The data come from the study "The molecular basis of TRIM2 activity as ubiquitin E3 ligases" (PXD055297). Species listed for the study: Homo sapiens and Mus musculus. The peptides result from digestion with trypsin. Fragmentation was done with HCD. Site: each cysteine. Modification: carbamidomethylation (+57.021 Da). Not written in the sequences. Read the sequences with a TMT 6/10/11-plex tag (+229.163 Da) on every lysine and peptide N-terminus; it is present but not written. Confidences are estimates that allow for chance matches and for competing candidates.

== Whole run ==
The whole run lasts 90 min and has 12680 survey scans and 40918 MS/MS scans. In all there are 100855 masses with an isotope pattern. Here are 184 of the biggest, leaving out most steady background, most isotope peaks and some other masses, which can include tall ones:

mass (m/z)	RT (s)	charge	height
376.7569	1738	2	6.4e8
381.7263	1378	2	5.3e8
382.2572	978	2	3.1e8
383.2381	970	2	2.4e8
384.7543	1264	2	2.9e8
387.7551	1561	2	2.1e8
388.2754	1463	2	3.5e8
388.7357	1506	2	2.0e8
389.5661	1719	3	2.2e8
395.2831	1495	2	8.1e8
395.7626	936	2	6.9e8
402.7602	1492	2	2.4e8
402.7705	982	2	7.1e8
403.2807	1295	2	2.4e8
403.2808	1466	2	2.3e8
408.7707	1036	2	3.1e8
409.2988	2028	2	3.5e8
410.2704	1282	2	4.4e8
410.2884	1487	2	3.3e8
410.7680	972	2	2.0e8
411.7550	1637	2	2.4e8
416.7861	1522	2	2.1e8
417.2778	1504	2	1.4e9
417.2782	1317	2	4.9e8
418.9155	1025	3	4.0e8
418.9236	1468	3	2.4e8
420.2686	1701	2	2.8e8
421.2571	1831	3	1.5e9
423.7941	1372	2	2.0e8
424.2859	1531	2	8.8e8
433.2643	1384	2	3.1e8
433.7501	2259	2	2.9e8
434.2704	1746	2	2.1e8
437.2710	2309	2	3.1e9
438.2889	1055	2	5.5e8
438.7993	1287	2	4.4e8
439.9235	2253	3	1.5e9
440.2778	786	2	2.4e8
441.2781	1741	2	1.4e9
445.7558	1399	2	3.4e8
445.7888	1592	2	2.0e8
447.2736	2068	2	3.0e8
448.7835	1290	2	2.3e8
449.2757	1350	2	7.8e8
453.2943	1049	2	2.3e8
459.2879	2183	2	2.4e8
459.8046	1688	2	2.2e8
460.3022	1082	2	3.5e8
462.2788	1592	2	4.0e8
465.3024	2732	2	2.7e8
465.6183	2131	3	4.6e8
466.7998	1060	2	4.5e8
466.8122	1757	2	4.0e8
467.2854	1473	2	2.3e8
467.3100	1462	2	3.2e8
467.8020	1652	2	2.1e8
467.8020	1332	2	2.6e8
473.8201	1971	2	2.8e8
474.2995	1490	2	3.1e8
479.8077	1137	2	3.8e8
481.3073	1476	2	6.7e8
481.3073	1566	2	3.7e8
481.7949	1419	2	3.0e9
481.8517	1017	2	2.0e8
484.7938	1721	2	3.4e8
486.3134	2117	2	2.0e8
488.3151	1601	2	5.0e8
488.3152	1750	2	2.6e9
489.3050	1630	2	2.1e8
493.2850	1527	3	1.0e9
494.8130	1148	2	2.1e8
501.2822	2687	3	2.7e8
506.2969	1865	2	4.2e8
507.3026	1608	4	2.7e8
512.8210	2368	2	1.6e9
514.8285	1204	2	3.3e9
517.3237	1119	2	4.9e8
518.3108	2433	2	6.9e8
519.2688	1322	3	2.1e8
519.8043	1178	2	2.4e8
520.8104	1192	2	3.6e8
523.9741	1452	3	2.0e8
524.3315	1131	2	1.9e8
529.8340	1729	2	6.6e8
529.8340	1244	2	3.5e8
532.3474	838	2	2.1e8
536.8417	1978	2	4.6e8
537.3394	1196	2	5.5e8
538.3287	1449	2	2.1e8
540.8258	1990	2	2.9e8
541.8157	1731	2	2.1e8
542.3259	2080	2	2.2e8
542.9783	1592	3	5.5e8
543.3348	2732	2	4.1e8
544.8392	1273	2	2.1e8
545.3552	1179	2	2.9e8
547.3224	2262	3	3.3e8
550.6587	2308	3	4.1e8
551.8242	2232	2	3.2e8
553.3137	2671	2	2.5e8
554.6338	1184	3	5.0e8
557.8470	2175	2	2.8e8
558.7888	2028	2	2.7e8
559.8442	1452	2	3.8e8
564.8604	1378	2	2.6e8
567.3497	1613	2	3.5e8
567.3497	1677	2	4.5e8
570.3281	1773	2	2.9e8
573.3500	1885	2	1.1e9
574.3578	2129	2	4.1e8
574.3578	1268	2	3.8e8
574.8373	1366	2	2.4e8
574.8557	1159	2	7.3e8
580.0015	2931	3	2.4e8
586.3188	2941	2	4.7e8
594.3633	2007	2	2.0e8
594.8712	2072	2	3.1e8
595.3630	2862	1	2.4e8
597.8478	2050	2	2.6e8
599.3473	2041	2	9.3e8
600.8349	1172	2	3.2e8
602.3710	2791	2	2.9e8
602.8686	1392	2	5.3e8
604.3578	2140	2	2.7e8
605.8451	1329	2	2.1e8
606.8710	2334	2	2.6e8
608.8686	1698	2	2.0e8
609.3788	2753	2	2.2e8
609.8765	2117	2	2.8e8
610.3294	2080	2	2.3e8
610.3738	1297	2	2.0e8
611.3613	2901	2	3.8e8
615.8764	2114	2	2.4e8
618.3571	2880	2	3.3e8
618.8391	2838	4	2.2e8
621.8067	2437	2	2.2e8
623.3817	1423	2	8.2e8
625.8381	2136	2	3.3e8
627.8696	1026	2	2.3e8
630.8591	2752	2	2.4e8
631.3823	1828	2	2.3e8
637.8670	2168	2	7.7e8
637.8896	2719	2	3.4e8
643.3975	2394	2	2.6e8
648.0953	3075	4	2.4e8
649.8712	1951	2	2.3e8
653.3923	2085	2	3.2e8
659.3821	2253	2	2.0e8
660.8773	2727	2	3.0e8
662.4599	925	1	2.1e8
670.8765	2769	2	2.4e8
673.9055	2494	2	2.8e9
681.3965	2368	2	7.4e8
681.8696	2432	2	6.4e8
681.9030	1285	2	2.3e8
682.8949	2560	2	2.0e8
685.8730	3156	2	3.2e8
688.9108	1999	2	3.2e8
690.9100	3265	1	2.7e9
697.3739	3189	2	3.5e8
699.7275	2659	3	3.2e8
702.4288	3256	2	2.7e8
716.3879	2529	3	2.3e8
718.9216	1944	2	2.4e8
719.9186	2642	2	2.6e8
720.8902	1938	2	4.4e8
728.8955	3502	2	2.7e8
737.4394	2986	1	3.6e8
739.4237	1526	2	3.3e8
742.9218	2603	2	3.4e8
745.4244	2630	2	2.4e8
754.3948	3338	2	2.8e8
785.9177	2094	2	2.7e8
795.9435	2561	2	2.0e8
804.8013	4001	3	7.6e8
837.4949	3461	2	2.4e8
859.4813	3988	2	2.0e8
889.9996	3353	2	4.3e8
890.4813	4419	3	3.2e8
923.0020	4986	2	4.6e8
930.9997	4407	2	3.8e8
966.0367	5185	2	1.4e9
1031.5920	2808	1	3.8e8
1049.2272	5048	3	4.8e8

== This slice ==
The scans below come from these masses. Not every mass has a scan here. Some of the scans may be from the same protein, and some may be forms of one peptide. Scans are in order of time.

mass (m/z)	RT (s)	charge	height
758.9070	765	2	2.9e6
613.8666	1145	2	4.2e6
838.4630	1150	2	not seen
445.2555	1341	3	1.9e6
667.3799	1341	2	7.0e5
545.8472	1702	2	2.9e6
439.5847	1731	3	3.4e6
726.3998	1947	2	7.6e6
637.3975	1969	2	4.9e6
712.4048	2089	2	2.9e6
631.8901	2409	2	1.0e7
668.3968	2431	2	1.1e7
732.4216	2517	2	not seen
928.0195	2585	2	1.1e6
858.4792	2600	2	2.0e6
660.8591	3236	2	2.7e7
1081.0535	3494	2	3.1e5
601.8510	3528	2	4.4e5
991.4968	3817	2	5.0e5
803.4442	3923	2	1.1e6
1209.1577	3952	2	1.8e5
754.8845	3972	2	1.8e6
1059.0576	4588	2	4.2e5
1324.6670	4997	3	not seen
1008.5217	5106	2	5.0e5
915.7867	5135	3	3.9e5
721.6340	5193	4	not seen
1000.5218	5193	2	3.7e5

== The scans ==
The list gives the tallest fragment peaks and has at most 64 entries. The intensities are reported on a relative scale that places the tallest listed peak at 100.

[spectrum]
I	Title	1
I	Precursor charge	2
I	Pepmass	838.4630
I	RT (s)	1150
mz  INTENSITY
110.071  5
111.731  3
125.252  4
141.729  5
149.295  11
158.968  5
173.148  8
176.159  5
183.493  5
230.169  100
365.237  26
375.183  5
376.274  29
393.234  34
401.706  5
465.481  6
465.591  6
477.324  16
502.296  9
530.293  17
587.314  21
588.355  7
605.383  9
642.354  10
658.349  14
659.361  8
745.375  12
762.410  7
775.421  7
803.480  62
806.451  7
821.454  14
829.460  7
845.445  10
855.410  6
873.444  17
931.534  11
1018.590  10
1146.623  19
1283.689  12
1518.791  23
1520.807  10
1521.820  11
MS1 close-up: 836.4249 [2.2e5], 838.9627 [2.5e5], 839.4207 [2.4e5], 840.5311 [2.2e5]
Peaks accounted for: none
ID: no confident match

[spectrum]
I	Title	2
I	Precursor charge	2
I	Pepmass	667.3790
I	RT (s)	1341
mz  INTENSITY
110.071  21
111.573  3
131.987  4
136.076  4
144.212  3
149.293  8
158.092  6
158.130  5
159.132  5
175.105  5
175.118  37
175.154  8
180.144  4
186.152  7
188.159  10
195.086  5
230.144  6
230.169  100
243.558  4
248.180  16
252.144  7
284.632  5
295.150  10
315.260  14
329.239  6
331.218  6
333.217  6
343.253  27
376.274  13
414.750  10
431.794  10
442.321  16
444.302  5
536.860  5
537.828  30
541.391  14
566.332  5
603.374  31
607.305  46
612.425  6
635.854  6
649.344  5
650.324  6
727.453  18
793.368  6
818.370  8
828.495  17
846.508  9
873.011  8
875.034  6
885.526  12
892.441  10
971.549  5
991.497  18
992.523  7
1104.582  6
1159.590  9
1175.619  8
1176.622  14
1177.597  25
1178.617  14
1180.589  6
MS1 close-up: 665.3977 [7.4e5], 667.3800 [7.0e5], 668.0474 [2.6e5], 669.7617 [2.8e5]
Peaks accounted for: 175.118 y1 +R, 607.305 y5, 793.368 y7 +AD, 892.441 y8 +V, 991.497 y9 +V, 343.253 b1 +L, 442.321 b2 +V, 541.391 b3 +V, 612.425 b4 +A, 727.453 b5 +D, 828.495 b6 +T, 885.526 b7 +G, 158.092 y1-NH3, 295.150 y2-NH3, 315.260 a1, 110.071 immonium H, 230.169 whole tag
ID: LVVADTGHHR
Posterior probability: 0.99

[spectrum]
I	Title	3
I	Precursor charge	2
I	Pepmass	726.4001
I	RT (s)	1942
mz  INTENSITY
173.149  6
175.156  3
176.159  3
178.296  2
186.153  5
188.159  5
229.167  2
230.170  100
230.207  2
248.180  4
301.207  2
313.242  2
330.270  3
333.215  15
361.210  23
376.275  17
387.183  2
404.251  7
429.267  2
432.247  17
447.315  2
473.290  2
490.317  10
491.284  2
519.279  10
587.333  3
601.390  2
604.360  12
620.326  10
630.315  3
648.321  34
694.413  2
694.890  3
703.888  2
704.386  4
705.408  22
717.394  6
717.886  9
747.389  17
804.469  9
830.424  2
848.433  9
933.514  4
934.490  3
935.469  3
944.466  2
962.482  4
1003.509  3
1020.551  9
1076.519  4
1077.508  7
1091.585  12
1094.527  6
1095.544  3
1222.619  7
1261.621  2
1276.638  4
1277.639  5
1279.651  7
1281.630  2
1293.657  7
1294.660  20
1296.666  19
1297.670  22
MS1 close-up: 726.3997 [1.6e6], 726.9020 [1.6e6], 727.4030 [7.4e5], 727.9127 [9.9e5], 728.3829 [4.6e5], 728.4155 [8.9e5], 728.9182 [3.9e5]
Peaks accounted for: 376.275 y1 +K, 490.317 y2 +N, 604.360 y3 +N, 705.408 y4 +T, 804.469 y5 +V, 933.514 y6 +E, 1020.551 y7 +S, 1091.585 y8 +A, 361.210 b1 +M, 432.247 b2 +A, 519.279 b3 +S, 648.321 b4 +E, 747.389 b5 +V, 848.433 b6 +T, 962.482 b7 +N, 1076.519 b8 +N, 473.290 y2-NH3, 587.333 y3-NH3, 630.315 b4-H2O, 830.424 b6-H2O, 944.466 b7-H2O, 333.215 a1, 404.251 a2, 491.284 a3, 620.326 a4, 934.490 a7, 717.394 precursor-H2O++, 717.886 precursor-NH3++, 230.170 whole tag
ID: MASEVTNNK
Posterior probability: 0.99

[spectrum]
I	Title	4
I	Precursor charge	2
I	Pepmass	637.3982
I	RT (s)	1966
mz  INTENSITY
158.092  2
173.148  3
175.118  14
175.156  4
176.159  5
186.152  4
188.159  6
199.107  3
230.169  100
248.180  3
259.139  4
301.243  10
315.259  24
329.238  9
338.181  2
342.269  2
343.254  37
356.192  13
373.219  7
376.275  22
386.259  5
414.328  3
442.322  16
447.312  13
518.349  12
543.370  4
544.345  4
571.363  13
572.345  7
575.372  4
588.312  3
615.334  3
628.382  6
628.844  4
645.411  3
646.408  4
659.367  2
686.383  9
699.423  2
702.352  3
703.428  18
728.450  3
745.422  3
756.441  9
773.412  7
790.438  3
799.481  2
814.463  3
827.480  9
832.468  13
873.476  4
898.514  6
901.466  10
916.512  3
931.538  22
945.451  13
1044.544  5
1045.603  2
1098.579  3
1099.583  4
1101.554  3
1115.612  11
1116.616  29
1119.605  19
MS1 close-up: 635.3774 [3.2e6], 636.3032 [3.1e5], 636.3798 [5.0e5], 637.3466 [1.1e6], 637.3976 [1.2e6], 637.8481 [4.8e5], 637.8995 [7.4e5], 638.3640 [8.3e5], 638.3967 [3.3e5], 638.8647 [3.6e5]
Peaks accounted for: 376.275 y1 +K, 447.312 y2 +A, 518.349 y3 +A, 646.408 y4 +Q, 703.428 y5 +G, 832.468 y6 +E, 931.538 y7 +V, 343.254 b1 +I, 442.322 b2 +V, 571.363 b3 +E, 628.382 b4 +G, 756.441 b5 +Q, 827.480 b6 +A, 898.514 b7 +A, 814.463 y6-H2O, 315.259 a1, 414.328 a2, 543.370 a3, 728.450 a5, 799.481 a6, 230.169 whole tag
ID: IVEGQAAK
Posterior probability: 0.99
Further peaks fit a co-eluting peptide: VGWNSQPTR (2+), giving 175.118 y1, 373.219 y3, 386.259 b2, 588.312 y5, 686.383 b4, 702.352 y6, 773.412 b5, 901.466 b6, 945.451 y8

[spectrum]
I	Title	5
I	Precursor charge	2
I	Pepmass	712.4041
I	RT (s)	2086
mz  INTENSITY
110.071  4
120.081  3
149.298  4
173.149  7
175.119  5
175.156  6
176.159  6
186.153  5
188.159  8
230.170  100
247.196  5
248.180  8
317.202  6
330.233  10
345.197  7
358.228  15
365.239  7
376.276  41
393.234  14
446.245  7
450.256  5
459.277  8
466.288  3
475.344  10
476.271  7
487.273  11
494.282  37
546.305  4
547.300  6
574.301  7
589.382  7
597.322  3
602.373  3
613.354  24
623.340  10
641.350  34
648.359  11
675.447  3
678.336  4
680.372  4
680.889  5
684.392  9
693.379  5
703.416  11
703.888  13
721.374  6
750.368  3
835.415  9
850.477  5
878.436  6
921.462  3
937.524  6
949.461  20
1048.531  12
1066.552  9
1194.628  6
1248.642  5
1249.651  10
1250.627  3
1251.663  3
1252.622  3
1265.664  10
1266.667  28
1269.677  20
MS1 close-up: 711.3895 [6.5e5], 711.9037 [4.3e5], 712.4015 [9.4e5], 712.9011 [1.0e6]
Peaks accounted for: 376.276 y1 +K, 475.344 y2 +V, 589.382 y3 +N, 703.416 y4 +N, 937.524 y6 +SF, 1066.552 y7 +E, 358.228 b1 +Q, 487.273 b2 +E, 574.301 b3 +S, 721.374 b4 +F, 835.415 b5 +N, 949.461 b6 +N, 1048.531 b7 +V, 330.233 a1, 459.277 a2, 546.305 a3, 693.379 a4, 921.462 a6, 703.888 precursor-NH3++, 120.081 immonium F, 230.170 whole tag
ID: QESFNNVK
Posterior probability: 0.99

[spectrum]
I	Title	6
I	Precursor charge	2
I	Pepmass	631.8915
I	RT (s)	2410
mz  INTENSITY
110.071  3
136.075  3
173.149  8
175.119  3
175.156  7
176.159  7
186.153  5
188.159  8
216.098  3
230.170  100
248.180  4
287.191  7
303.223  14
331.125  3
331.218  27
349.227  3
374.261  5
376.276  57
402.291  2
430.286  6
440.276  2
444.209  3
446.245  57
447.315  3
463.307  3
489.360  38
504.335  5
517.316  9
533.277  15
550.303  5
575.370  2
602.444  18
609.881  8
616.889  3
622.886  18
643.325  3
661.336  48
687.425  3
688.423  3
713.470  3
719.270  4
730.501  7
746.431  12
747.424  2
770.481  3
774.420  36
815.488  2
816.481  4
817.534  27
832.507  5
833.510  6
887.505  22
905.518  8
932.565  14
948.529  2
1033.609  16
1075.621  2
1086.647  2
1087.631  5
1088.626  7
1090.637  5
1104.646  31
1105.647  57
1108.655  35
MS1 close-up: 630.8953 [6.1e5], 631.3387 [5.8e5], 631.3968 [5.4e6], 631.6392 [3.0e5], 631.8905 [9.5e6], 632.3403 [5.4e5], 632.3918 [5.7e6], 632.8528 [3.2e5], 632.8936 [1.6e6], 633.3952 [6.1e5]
Peaks accounted for: 376.276 y1 +K, 489.360 y2 +L, 602.444 y3 +I, 730.501 y4 +Q, 817.534 y5 +S, 932.565 y6 +D, 331.218 b1 +T, 446.245 b2 +D, 533.277 b3 +S, 661.336 b4 +Q, 774.420 b5 +I, 887.505 b6 +L, 713.470 y4-NH3, 643.325 b4-H2O, 303.223 a1, 622.886 precursor-H2O++, 216.098 int. SQ, 331.125 int. DSQ, 444.209 int. DSQI, 230.170 whole tag
ID: TDSQILK
Posterior probability: 0.95
Further peaks fit a co-eluting peptide: TVSLGAGAK (2+), giving 430.286 b2, 447.315 y2, 504.335 y3, 517.316 b3, 575.370 y4, 687.425 b5, 815.488 b7, 832.507 y7

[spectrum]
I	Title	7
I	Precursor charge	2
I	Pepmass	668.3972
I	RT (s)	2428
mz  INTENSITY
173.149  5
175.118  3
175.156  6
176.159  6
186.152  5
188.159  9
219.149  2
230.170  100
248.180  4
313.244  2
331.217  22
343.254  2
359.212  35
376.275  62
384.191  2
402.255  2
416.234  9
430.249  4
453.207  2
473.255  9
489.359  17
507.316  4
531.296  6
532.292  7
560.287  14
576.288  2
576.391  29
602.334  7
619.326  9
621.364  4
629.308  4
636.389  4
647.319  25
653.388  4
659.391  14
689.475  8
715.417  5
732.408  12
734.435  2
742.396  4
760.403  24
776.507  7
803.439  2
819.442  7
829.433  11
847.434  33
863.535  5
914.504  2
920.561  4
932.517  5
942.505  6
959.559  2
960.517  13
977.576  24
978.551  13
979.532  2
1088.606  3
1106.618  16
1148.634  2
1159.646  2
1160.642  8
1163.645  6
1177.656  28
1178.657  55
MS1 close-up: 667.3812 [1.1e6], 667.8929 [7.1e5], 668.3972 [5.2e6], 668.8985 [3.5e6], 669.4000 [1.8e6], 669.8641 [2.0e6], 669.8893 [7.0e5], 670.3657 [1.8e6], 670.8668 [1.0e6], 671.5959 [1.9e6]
Peaks accounted for: 376.275 y1 +K, 489.359 y2 +I, 576.391 y3 +S, 689.475 y4 +L, 776.507 y5 +S, 863.535 y6 +S, 920.561 y7 +G, 977.576 y8 +G, 359.212 b1 +E, 416.234 b2 +G, 473.255 b3 +G, 560.287 b4 +S, 647.319 b5 +S, 760.403 b6 +L, 847.434 b7 +S, 960.517 b8 +I, 629.308 b5-H2O, 742.396 b6-H2O, 942.505 b8-H2O, 331.217 a1, 532.292 a4, 619.326 a5, 732.408 a6, 819.442 a7, 932.517 a8, 659.391 precursor-H2O++, 230.170 whole tag
ID: EGGSSLSIK
Posterior probability: 0.99

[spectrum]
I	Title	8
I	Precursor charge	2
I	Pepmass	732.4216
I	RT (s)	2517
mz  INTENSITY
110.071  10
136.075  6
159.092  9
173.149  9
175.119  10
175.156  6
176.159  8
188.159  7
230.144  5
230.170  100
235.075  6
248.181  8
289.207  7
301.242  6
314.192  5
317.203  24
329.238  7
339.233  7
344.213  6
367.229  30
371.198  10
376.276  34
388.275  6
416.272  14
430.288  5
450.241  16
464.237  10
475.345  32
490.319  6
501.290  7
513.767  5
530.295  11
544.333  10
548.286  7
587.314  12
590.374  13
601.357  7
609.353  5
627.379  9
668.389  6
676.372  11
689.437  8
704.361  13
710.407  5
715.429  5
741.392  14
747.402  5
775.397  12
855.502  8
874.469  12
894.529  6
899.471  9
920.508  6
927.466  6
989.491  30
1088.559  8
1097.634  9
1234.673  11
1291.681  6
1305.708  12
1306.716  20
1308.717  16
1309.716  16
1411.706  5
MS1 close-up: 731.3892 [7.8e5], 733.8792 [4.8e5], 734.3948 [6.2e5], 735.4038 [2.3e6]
Peaks accounted for: 376.276 y1 +K, 475.345 y2 +V, 590.374 y3 +D, 689.437 y4 +V, 920.508 y6 +CA, 317.203 b1 +S, 416.272 b2 +V, 544.333 b3 +Q, 704.361 b4 +C, 775.397 b5 +A, 874.469 b6 +V, 989.491 b7 +D, 1088.559 b8 +V, 289.207 a1, 388.275 a2, 747.402 a5, 230.170 whole tag
ID: SVQCAVDVK
Posterior probability: 0.99

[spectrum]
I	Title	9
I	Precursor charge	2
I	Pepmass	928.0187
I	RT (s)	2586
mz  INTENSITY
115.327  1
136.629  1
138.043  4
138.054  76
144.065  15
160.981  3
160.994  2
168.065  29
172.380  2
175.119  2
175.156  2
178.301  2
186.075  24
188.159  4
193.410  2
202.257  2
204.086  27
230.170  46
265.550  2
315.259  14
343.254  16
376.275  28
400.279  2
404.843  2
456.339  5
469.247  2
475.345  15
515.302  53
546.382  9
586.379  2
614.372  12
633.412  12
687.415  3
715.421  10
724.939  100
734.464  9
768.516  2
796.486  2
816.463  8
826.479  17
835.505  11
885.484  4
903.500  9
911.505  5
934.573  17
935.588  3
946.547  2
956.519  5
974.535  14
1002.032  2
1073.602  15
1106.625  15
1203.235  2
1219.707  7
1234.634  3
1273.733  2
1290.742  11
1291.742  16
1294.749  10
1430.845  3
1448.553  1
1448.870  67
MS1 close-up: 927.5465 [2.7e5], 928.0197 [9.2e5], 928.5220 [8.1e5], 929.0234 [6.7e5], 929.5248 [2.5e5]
Peaks accounted for: 376.275 y1 +K, 475.345 y2 +V, 546.382 y3 +A, 633.412 y4 +S, 734.464 y5 +T, 835.505 y6 +T, 934.573 y7 +V, 1106.625 y9 +GD, 343.254 b1 +I, 400.279 b2 +G, 515.302 b3 +D, 614.372 b4 +V, 715.421 b5 +T, 816.463 b6 +T, 903.500 b7 +S, 974.535 b8 +A, 1073.602 b9 +V, 885.484 b7-H2O, 956.519 b8-H2O, 315.259 a1, 586.379 a4, 138.054 ox HexNAc fragment, 144.065 ox HexNAc fragment, 168.065 ox HexNAc-2H2O, 186.075 ox HexNAc-H2O, 204.086 ox HexNAc, 724.939 Y0++, 826.479 Y1++, 1448.870 Y0, 230.170 whole tag
ID: IGDVTTSAVK + O-linked sugar of composition HexNAc2 (+406.159 Da) (site open)
Posterior probability: 0.90

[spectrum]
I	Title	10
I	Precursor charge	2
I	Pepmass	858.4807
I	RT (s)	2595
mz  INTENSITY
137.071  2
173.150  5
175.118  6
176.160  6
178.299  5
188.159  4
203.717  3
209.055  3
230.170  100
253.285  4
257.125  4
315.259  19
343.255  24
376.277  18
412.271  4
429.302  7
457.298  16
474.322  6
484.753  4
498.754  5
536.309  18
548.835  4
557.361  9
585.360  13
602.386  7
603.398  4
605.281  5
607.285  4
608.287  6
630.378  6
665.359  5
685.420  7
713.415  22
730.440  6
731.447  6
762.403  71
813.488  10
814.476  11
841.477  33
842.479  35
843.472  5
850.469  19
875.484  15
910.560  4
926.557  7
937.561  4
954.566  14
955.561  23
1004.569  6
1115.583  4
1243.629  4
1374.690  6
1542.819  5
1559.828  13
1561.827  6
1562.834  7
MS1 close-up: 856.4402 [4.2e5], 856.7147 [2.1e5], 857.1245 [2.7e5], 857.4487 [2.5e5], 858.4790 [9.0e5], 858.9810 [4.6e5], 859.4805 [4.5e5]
Peaks accounted for: 376.277 y1 +K, 536.309 y2 +C, 665.359 y3 +E, 762.403 y4 +P, 875.484 y5 +L, 343.255 b1 +L, 457.298 b2 +N, 585.360 b3 +Q, 713.415 b4 +Q, 841.477 b5 +Q, 954.566 b6 +L, 315.259 a1, 429.302 a2, 557.361 a3, 685.420 a4, 257.125 int. QQ, 230.170 whole tag, 842.479 b5 isotope
ID: LNQQQLPECK
Posterior probability: 0.99

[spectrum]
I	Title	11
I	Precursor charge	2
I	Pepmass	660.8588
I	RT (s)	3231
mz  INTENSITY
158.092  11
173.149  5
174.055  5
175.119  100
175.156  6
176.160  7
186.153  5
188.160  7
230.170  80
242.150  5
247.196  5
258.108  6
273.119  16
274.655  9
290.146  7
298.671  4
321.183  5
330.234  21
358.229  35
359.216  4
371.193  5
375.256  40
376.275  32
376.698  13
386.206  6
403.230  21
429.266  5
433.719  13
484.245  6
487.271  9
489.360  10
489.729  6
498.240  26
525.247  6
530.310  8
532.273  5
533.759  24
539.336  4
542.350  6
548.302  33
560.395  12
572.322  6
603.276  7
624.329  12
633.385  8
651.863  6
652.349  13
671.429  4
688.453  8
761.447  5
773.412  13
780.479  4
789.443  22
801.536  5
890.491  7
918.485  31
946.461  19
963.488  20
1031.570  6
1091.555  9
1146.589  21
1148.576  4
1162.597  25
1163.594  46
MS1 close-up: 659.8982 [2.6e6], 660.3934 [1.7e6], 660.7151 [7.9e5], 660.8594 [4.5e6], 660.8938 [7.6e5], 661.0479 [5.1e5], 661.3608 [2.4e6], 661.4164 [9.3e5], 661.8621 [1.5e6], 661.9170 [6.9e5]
Peaks accounted for: 175.119 y1 +R, 290.146 y2 +D, 403.230 y3 +I, 532.273 y4 +E, 773.412 y6 +LQ, 963.488 y7 +W(kyn), 358.229 b1 +Q, 548.302 b2 +W(kyn), 789.443 b4 +LQ, 918.485 b5 +E, 1031.570 b6 +I, 1146.589 b7 +D, 158.092 y1-NH3, 273.119 y2-NH3, 386.206 y3-NH3, 946.461 y7-NH3, 330.234 a1, 633.385 a3, 761.447 a4, 890.491 a5, 652.349 precursor-NH3++, 242.150 int. LQ, 258.108 int. QE, 371.193 int. LQE, 230.170 whole tag
ID: QW(kyn)LQEIDR
Posterior probability: 0.90

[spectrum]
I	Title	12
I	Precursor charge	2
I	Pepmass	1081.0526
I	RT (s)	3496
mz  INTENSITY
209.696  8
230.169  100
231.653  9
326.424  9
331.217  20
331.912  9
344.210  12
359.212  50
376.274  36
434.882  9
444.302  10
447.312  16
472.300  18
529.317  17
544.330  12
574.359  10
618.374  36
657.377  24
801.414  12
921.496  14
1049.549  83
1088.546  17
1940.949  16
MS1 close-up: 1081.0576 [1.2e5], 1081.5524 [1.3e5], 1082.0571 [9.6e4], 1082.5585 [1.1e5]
Peaks accounted for: 376.274 y1 +K, 447.312 y2 +A, 618.374 y4 +GN, 359.212 b1 +E, 472.300 b2 +L, 529.317 b3 +G, 657.377 b4 +Q, 544.330 y3-NH3, 331.217 a1, 444.302 a2, 230.169 whole tag
ID: ELGQGSFGM(ox)VYEGNAK
Posterior probability: 0.90

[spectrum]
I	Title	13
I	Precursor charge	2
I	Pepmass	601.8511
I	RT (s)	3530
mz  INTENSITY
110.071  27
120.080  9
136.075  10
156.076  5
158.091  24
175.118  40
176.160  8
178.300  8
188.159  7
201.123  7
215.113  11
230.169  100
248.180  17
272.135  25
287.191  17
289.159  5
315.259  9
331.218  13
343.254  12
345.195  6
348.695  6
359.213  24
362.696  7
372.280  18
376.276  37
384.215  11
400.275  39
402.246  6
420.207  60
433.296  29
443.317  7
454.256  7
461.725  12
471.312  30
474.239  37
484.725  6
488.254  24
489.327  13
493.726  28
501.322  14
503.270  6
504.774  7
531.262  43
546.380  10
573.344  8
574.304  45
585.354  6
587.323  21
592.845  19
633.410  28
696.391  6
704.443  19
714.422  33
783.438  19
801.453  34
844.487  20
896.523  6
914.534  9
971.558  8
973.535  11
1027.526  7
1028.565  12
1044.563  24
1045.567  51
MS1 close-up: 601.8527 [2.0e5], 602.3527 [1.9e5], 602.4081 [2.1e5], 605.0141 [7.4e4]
Peaks accounted for: 175.118 y1 +R, 289.159 y3 +GG, 402.246 y4 +L, 844.487 y8, 359.213 b1 +E, 488.254 b2 +E, 714.422 b4 +LL, 801.453 b5 +S, 914.534 b6 +L, 971.558 b7 +G, 158.091 y1-NH3, 215.113 y2-NH3, 272.135 y3-NH3, 783.438 b5-H2O, 896.523 b6-H2O, 331.218 a1, 573.344 a3, 592.845 precursor-H2O++, 230.169 whole tag
ID: EELLSLGGR
Posterior probability: 0.95

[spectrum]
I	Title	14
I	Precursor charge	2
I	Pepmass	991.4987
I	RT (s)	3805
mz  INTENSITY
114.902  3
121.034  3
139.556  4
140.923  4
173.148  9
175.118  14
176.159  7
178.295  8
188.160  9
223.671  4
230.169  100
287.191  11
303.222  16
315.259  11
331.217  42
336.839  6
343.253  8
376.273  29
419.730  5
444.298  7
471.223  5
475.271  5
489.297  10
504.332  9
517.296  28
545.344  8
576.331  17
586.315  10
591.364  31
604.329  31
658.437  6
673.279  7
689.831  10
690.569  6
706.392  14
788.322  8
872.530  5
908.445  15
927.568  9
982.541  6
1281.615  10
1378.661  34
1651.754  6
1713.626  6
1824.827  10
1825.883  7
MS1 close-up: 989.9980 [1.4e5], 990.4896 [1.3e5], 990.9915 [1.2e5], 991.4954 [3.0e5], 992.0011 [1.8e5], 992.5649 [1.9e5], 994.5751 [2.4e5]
Peaks accounted for: 376.273 y1 +K, 504.332 y2 +Q, 591.364 y3 +S, 706.392 y4 +D, 908.445 y6 +SD, 1281.615 y9 +PFE, 1378.661 y10 +P, 689.831 y10++, 1651.754 y12 +WS, 331.217 b1 +T, 517.296 b2 +W, 604.329 b3 +S, 586.315 b3-H2O, 303.222 a1, 489.297 a2, 576.331 a3, 471.223 int. PPFE, 673.279 int. PPFESD, 230.169 whole tag
ID: TWSPPFESDDSQK
Posterior probability: 0.99

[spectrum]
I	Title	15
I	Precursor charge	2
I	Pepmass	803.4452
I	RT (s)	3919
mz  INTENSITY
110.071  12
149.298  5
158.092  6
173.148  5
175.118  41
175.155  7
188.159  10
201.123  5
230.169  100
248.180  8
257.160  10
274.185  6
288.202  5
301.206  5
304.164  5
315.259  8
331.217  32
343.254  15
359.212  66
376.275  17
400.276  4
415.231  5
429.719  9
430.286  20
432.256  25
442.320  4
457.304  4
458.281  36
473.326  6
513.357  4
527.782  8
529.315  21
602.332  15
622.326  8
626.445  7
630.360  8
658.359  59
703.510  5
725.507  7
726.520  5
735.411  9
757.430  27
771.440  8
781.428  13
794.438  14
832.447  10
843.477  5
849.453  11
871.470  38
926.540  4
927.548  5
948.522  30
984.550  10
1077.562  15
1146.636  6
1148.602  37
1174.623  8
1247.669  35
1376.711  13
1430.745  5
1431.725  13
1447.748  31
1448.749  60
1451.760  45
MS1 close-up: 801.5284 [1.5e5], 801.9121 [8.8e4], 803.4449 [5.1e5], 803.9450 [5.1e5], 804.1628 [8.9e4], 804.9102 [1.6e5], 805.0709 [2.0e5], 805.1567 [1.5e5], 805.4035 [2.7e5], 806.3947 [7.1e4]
Peaks accounted for: 175.118 y1 +R, 274.185 y2 +V, 432.256 y4 +GT, 622.326 y5 +W(kyn), 735.411 y6 +L, 849.453 y7 +N, 948.522 y8 +V, 1077.562 y9 +E, 1148.602 y10 +A, 1247.669 y11 +V, 359.212 b1 +E, 458.281 b2 +V, 529.315 b3 +A, 658.359 b4 +E, 757.430 b5 +V, 871.470 b6 +N, 984.550 b7 +L, 1174.623 b8 +W(kyn), 158.092 y1-NH3, 257.160 y2-NH3, 415.231 y4-NH3, 331.217 a1, 430.286 a2, 630.360 a4, 843.477 a6, 1146.636 a8, 794.438 precursor-H2O++, 201.123 int. TV, 304.164 int. LW(kyn), 230.169 whole tag
ID: EVAEVNLW(kyn)GTVR
Posterior probability: 0.90

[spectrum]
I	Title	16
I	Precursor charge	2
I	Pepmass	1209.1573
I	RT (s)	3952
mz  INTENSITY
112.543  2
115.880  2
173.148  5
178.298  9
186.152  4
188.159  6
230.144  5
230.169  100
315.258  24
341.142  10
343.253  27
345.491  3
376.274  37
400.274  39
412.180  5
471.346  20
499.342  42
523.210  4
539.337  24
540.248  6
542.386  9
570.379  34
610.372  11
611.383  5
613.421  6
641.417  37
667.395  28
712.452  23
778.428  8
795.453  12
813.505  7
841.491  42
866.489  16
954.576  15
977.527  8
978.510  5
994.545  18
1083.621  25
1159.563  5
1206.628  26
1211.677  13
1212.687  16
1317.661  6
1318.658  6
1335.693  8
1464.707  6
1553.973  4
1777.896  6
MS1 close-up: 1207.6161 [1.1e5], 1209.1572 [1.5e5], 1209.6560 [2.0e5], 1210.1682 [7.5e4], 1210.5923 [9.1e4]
Peaks accounted for: 376.274 y1 +K, 539.337 y2 +Y, 610.372 y3 +A, 667.395 y4 +G, 795.453 y5 +Q, 866.489 y6 +A, 994.545 y7 +Q, 1206.628 y9 +PD, 343.253 b1 +I, 400.274 b2 +G, 499.342 b3 +V, 570.379 b4 +A, 641.417 b5 +A, 712.452 b6 +A, 841.491 b7 +E, 954.576 b8 +L, 1083.621 b9 +E, 1211.677 b10 +Q, 778.428 y5-NH3, 977.527 y7-NH3, 1317.661 y10-NH3, 315.258 a1, 471.346 a3, 542.386 a4, 613.421 a5, 813.505 a7, 341.142 int. QPD, 412.180 int. PDQA, 230.169 whole tag, 1212.687 b10 isotope, 1318.658 y10-NH3 isotope
ID: IGVAAAELEQPDQAQGAYK
Posterior probability: 0.99

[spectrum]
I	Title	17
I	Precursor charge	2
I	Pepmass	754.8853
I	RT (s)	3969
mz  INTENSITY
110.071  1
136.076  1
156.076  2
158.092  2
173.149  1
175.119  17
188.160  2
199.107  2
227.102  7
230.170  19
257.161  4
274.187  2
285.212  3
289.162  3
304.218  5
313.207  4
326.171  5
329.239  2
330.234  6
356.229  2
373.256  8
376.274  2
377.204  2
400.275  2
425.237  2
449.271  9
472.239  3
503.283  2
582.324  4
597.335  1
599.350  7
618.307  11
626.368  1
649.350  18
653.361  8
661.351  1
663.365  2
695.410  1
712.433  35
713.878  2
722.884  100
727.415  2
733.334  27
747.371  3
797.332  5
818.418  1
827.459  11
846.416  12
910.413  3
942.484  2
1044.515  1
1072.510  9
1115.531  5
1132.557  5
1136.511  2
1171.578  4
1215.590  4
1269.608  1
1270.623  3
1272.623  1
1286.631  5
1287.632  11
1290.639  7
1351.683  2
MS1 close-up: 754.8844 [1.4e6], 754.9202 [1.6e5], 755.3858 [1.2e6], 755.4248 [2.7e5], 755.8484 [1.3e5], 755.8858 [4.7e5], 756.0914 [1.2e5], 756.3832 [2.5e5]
Peaks accounted for: 175.119 y1 +R, 274.187 y2 +V, 373.256 y3 +V, 599.350 y5 +PE, 712.433 y6 +L, 827.459 y7 +D, 942.484 y8 +D, 1132.557 y9 +W(kyn), 377.204 b1 +M(ox), 797.332 b4 +W(kyn)DD, 910.413 b5 +L, 1136.511 b7 +PE, 158.092 y1-NH3, 257.161 y2-NH3, 356.229 y3-NH3, 582.324 y5-NH3, 695.410 y6-NH3, 1115.531 y9-NH3, 503.283 b2-CH4SO, 618.307 b3-CH4SO, 733.334 b4-CH4SO, 846.416 b5-CH4SO, 1072.510 b7-CH4SO, 1171.578 b8-CH4SO, 722.884 precursor-CH4SO++, 326.171 int. DLP, 425.237 int. PEVV, 230.170 whole tag
ID: M(ox)W(kyn)DDLPEVVR
Posterior probability: 0.90

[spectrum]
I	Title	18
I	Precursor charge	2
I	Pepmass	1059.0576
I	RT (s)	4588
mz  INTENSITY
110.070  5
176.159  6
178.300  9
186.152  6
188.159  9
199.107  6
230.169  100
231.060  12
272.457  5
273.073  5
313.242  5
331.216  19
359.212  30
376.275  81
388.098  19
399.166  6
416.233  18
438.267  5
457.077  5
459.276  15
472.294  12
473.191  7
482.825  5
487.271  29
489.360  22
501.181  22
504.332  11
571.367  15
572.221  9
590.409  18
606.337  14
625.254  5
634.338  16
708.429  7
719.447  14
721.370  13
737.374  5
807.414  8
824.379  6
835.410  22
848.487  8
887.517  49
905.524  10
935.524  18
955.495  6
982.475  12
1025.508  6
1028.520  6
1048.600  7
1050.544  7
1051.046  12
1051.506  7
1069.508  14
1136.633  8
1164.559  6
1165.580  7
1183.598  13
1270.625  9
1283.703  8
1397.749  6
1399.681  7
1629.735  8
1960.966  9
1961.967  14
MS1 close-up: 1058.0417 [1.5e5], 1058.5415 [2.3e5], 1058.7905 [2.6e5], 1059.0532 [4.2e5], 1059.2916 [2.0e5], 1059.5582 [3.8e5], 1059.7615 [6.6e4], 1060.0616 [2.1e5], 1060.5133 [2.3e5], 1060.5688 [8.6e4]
Peaks accounted for: 376.275 y1 +K, 489.360 y2 +I, 590.409 y3 +T, 719.447 y4 +E, 848.487 y5 +E, 935.524 y6 +S, 1048.600 y7 +I, 359.212 b1 +E, 416.233 b2 +G, 487.271 b3 +A, 634.338 b4 +F, 721.370 b5 +S, 835.410 b6 +N, 982.475 b7 +F, 1069.508 b8 +S, 807.414 y12-NH3++, 1051.506 b8-H2O, 1165.580 b9-NH3, 331.216 a1, 459.276 a3, 1050.544 precursor-NH3++, 230.169 whole tag, 1051.046 precursor-NH3++ isotope
ID: EGAFSNFSISEETIK
Posterior probability: 0.99

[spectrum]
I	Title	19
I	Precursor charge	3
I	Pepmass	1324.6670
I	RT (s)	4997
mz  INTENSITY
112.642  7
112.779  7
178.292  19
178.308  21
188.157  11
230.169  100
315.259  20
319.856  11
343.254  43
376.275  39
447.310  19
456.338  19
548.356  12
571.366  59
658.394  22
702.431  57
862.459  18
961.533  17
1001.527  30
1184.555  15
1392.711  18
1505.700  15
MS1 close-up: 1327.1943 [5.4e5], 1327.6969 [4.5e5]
Peaks accounted for: 376.275 y1 +K, 447.310 y2 +A, 548.356 y3 +T, 702.431 y5 +PG, 862.459 y6 +C, 961.533 y7 +V, 343.254 b1 +I, 456.338 b2 +L, 571.366 b3 +D, 658.394 b4 +S, 1001.527 b7 +VED, 315.259 a1, 230.169 whole tag
ID: ILDSVEDNYIVLNKDDNEECGDVCPGTAK via the M+2 peak
Posterior probability: 0.50
Not ruled out: ILDSVEDN(deam)YIVLNKDDNEECGDVCPGTAK via the M+1 peak (0.25); ILDSVEDNYIVLNKDDN(deam)EECGDVCPGTAK via the M+1 peak (0.05); ILDSVEDNYIVLN(deam)KDDNEECGDVCPGTAK via the M+1 peak (0.05)
A deamidated peptide is hard to tell from a heavier isotope of the unmodified one.

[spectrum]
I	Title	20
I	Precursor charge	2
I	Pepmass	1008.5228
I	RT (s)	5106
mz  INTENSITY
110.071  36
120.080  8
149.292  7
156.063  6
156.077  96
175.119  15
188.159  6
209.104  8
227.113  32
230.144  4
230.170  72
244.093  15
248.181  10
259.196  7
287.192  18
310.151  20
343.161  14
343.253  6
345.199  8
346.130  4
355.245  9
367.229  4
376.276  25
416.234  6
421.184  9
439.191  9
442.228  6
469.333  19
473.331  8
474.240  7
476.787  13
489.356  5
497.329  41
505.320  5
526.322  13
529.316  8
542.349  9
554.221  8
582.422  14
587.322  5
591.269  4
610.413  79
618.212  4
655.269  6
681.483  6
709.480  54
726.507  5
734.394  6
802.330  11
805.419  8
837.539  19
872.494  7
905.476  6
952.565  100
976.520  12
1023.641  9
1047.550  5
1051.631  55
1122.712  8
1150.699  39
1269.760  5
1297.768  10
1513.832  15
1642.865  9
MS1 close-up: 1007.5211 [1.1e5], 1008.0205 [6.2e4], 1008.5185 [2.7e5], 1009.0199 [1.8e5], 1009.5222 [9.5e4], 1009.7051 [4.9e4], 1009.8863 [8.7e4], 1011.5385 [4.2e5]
Peaks accounted for: 156.077 y1 +H, 227.113 y2 +A, 618.212 y5 +DEM(ox), 287.192 b1 +G, 497.329 b3 +PL, 610.413 b4 +L, 709.480 b5 +V, 837.539 b6 +Q, 952.565 b7 +D, 1051.631 b8 +V, 1150.699 b9 +V, 1297.768 b10 +F, 1513.832 b12 +TD, 209.104 y2-H2O, 310.151 y3-CH4SO, 439.191 y4-CH4SO, 554.221 y5-CH4SO, 655.269 y6-CH4SO, 802.330 y7-CH4SO, 259.196 a1, 469.333 a3, 681.483 a5, 1023.641 a8, 1122.712 a9, 976.520 precursor-CH4SO++, 244.093 int. QD, 343.161 int. VQD, 442.228 int. VQDV, 110.071 immonium H, 120.080 immonium F, 230.170 whole tag
ID: GPLLVQDVVFTDEM(ox)AH
Posterior probability: 0.99

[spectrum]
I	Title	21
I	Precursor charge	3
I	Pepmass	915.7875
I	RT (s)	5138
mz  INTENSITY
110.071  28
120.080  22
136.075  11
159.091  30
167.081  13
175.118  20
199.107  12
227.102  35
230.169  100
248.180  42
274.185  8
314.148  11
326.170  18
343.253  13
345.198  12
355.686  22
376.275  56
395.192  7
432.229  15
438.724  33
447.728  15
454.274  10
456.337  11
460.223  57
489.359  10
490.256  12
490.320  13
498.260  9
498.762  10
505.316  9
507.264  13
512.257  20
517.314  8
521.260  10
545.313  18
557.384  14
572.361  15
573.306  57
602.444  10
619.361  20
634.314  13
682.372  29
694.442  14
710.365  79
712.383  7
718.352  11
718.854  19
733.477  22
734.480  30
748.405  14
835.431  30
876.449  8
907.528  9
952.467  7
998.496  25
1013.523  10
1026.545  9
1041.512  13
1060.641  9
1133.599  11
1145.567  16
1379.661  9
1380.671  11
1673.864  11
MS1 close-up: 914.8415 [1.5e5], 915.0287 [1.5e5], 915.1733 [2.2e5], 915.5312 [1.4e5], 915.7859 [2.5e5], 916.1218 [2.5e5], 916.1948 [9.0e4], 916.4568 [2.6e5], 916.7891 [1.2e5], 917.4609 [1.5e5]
Peaks accounted for: 376.275 y1 +K, 490.320 y2 +N, 619.361 y3 +E, 748.405 y4 +E, 835.431 y5 +S, 998.496 y6 +Y, 1145.567 y7 +F, 1379.661 y9 +SF, 345.198 b1 +D, 460.223 b2 +D, 573.306 b3 +L, 710.365 b4 +H, 355.686 b4++, 447.728 b6++ +PS, 1041.512 b7 +F, 521.260 b7++, 634.314 b9++ +PE, 876.449 b6-H2O, 438.724 b6-H2O++, 512.257 b7-H2O++, 718.352 b11-H2O++, 432.229 a2, 545.313 a3, 682.372 a4, 1013.523 a7, 199.107 int. PE-CO, 227.102 int. PE, 326.170 int. PEV, 110.071 immonium H, 120.080 immonium F, 136.075 immonium Y, 230.169 whole tag, 718.854 b11-H2O++ isotope, 1380.671 y9 isotope
ID: DDLHPSFPEVSFFYSEENK
Posterior probability: 0.99

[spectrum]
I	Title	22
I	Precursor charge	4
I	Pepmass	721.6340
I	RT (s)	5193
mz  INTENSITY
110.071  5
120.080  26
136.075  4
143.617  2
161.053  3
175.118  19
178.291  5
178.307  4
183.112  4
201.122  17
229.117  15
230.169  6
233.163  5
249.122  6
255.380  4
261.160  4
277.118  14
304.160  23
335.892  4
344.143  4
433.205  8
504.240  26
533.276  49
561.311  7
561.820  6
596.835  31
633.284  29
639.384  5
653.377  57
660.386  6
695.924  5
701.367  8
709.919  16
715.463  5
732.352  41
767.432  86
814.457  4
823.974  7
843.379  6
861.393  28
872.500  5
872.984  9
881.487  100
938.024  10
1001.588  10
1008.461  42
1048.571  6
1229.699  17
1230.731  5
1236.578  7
Peaks accounted for: 175.118 y1 +R, 304.160 y2 +E, 433.205 y3 +E, 504.240 y4 +A, 633.284 y5 +E, 732.352 y6 +V, 861.393 y7 +E, 1008.461 y8 +F, 1236.578 y10 +DI, 533.276 b3 +TSD, 561.311 b8++, 596.835 b9++ +A, 653.377 b10++ +L, 709.919 b11++ +I, 767.432 b12++ +D, 823.974 b13++ +I, 881.487 b14++ +D, 938.024 b15++ +I, 843.379 y7-H2O, 201.122 int. ID-CO, 229.117 int. ID, 233.163 int. IF-CO, 249.122 int. FE-CO, 261.160 int. IF, 277.118 int. FE, 344.143 int. DID, 110.071 immonium H, 120.080 immonium F, 230.169 whole tag
ID: TSDHRPVVALIDIDIFEVEAEER via the M+1 peak
Posterior probability: 0.99

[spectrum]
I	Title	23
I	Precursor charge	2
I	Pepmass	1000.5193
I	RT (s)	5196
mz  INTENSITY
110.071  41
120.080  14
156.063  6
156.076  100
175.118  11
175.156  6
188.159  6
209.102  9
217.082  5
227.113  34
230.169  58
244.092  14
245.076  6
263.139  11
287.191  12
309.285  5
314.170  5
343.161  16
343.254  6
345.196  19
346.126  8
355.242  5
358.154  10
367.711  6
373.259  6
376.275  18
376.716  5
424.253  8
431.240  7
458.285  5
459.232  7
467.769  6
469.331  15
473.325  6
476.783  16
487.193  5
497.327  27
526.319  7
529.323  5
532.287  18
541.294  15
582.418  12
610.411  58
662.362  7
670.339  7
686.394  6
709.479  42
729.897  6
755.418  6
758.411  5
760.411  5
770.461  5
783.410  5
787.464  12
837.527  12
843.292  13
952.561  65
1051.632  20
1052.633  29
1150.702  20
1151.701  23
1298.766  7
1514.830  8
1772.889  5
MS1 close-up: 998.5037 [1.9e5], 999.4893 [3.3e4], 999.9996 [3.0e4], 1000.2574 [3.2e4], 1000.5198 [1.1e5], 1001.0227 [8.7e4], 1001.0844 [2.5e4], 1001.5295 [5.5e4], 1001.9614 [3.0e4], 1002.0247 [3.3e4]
Relative to scan 20, this peptide measures about 16.01 Da lighter. Shared peaks include scan 20's b3, b4, b5, b7, b8, b9, y1 and y2.
Peaks accounted for: 156.076 y1 +H, 227.113 y2 +A, 358.154 y3 +M, 487.193 y4 +E, 287.191 b1 +G, 497.327 b3 +PL, 610.411 b4 +L, 709.479 b5 +V, 952.561 b7 +QD, 1051.632 b8 +V, 1150.702 b9 +V, 209.102 y2-H2O, 469.331 a3, 582.418 a4, 217.082 int. TD, 244.092 int. QD, 245.076 int. DE, 314.170 int. DVV, 343.161 int. VQD, 346.126 int. TDE, 110.071 immonium H, 120.080 immonium F, 230.169 whole tag, 1151.701 b9 isotope
ID: GPLLVQDVVFTDEMAH
Posterior probability: 0.99

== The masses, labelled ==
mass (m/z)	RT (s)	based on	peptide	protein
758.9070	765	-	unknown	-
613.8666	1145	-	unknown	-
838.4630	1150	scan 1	unknown	-
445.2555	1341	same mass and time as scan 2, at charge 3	LVVADTGHHR	Nhlrc2
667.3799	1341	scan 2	LVVADTGHHR	Nhlrc2
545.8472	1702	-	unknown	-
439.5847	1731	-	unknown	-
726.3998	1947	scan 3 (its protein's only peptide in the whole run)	MASEVTNNK	Dnmt3b (rests on one peptide)
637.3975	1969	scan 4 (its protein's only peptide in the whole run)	IVEGQAAK	Tsen34 (rests on one peptide)
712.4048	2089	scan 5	QESFNNVK	Rab1a
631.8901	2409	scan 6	TDSQILK	Insr (or a close relative)
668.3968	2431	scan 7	EGGSSLSIK	Insr
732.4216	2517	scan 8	SVQCAVDVK	Cat
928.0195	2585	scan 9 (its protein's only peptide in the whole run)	IGDVTTSAVK plus O-linked sugar of composition HexNAc2 (+406.159 Da), site not determined	Ythdf1 (rests on one peptide)
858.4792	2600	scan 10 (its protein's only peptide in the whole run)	LNQQQLPECK	Spout1 (rests on one peptide)
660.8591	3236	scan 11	QW(kyn)LQEIDR	Rab1a (or a close relative)
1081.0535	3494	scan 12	ELGQGSFGM(ox)VYEGNAK	Insr
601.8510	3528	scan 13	EELLSLGGR	Skic3
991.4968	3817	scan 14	TWSPPFESDDSQK	Insr
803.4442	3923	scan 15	EVAEVNLW(kyn)GTVR	Bdh1
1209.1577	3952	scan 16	IGVAAAELEQPDQAQGAYK	Skic3
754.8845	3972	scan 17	M(ox)W(kyn)DDLPEVVR	Bdh1
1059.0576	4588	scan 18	EGAFSNFSISEETIK	Ddx50
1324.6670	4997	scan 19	ILDSVEDNYIVLNKDDNEECGDVCPGTAK via the M+2 peak (uncertain)	Insr
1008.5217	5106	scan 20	GPLLVQDVVFTDEM(ox)AH	Cat
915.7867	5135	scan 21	DDLHPSFPEVSFFYSEENK	Insr
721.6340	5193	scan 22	TSDHRPVVALIDIDIFEVEAEER via the M+1 peak	Synj1
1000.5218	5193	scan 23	GPLLVQDVVFTDEMAH	Cat

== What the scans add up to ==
- Scans 5 and 11: 2 peptides of Ras-related protein Rab-1A (Rab1a, P62821). These scans cover residues 96-111 of its 205 residues. 1 of the peptides could also come from a close relative.
- Scans 6, 7, 12, 14, 19 and 21: 6 peptides of Insulin receptor (Insr, P15208). These scans cover residues 163-191, 686-698, 717-723, 1018-1033, 1282-1300 and 1334-1342 of its 1372 residues. 1 of the peptides could also come from a close relative.
- Scans 8, 20 and 23: 2 peptides of Catalase (Cat, P24270). These scans cover residues 48-63 and 422-430 of its 527 residues.
- Scans 13 and 16: 2 peptides of Superkiller complex protein 3 (Skic3, F8VPK0). These scans cover residues 46-64 and 756-764 of its 1563 residues.
- Scans 15 and 17: 2 peptides of D-beta-hydroxybutyrate dehydrogenase, mitochondrial (Bdh1, Q80XN0). These scans cover residues 163-174 and 260-269 of its 343 residues.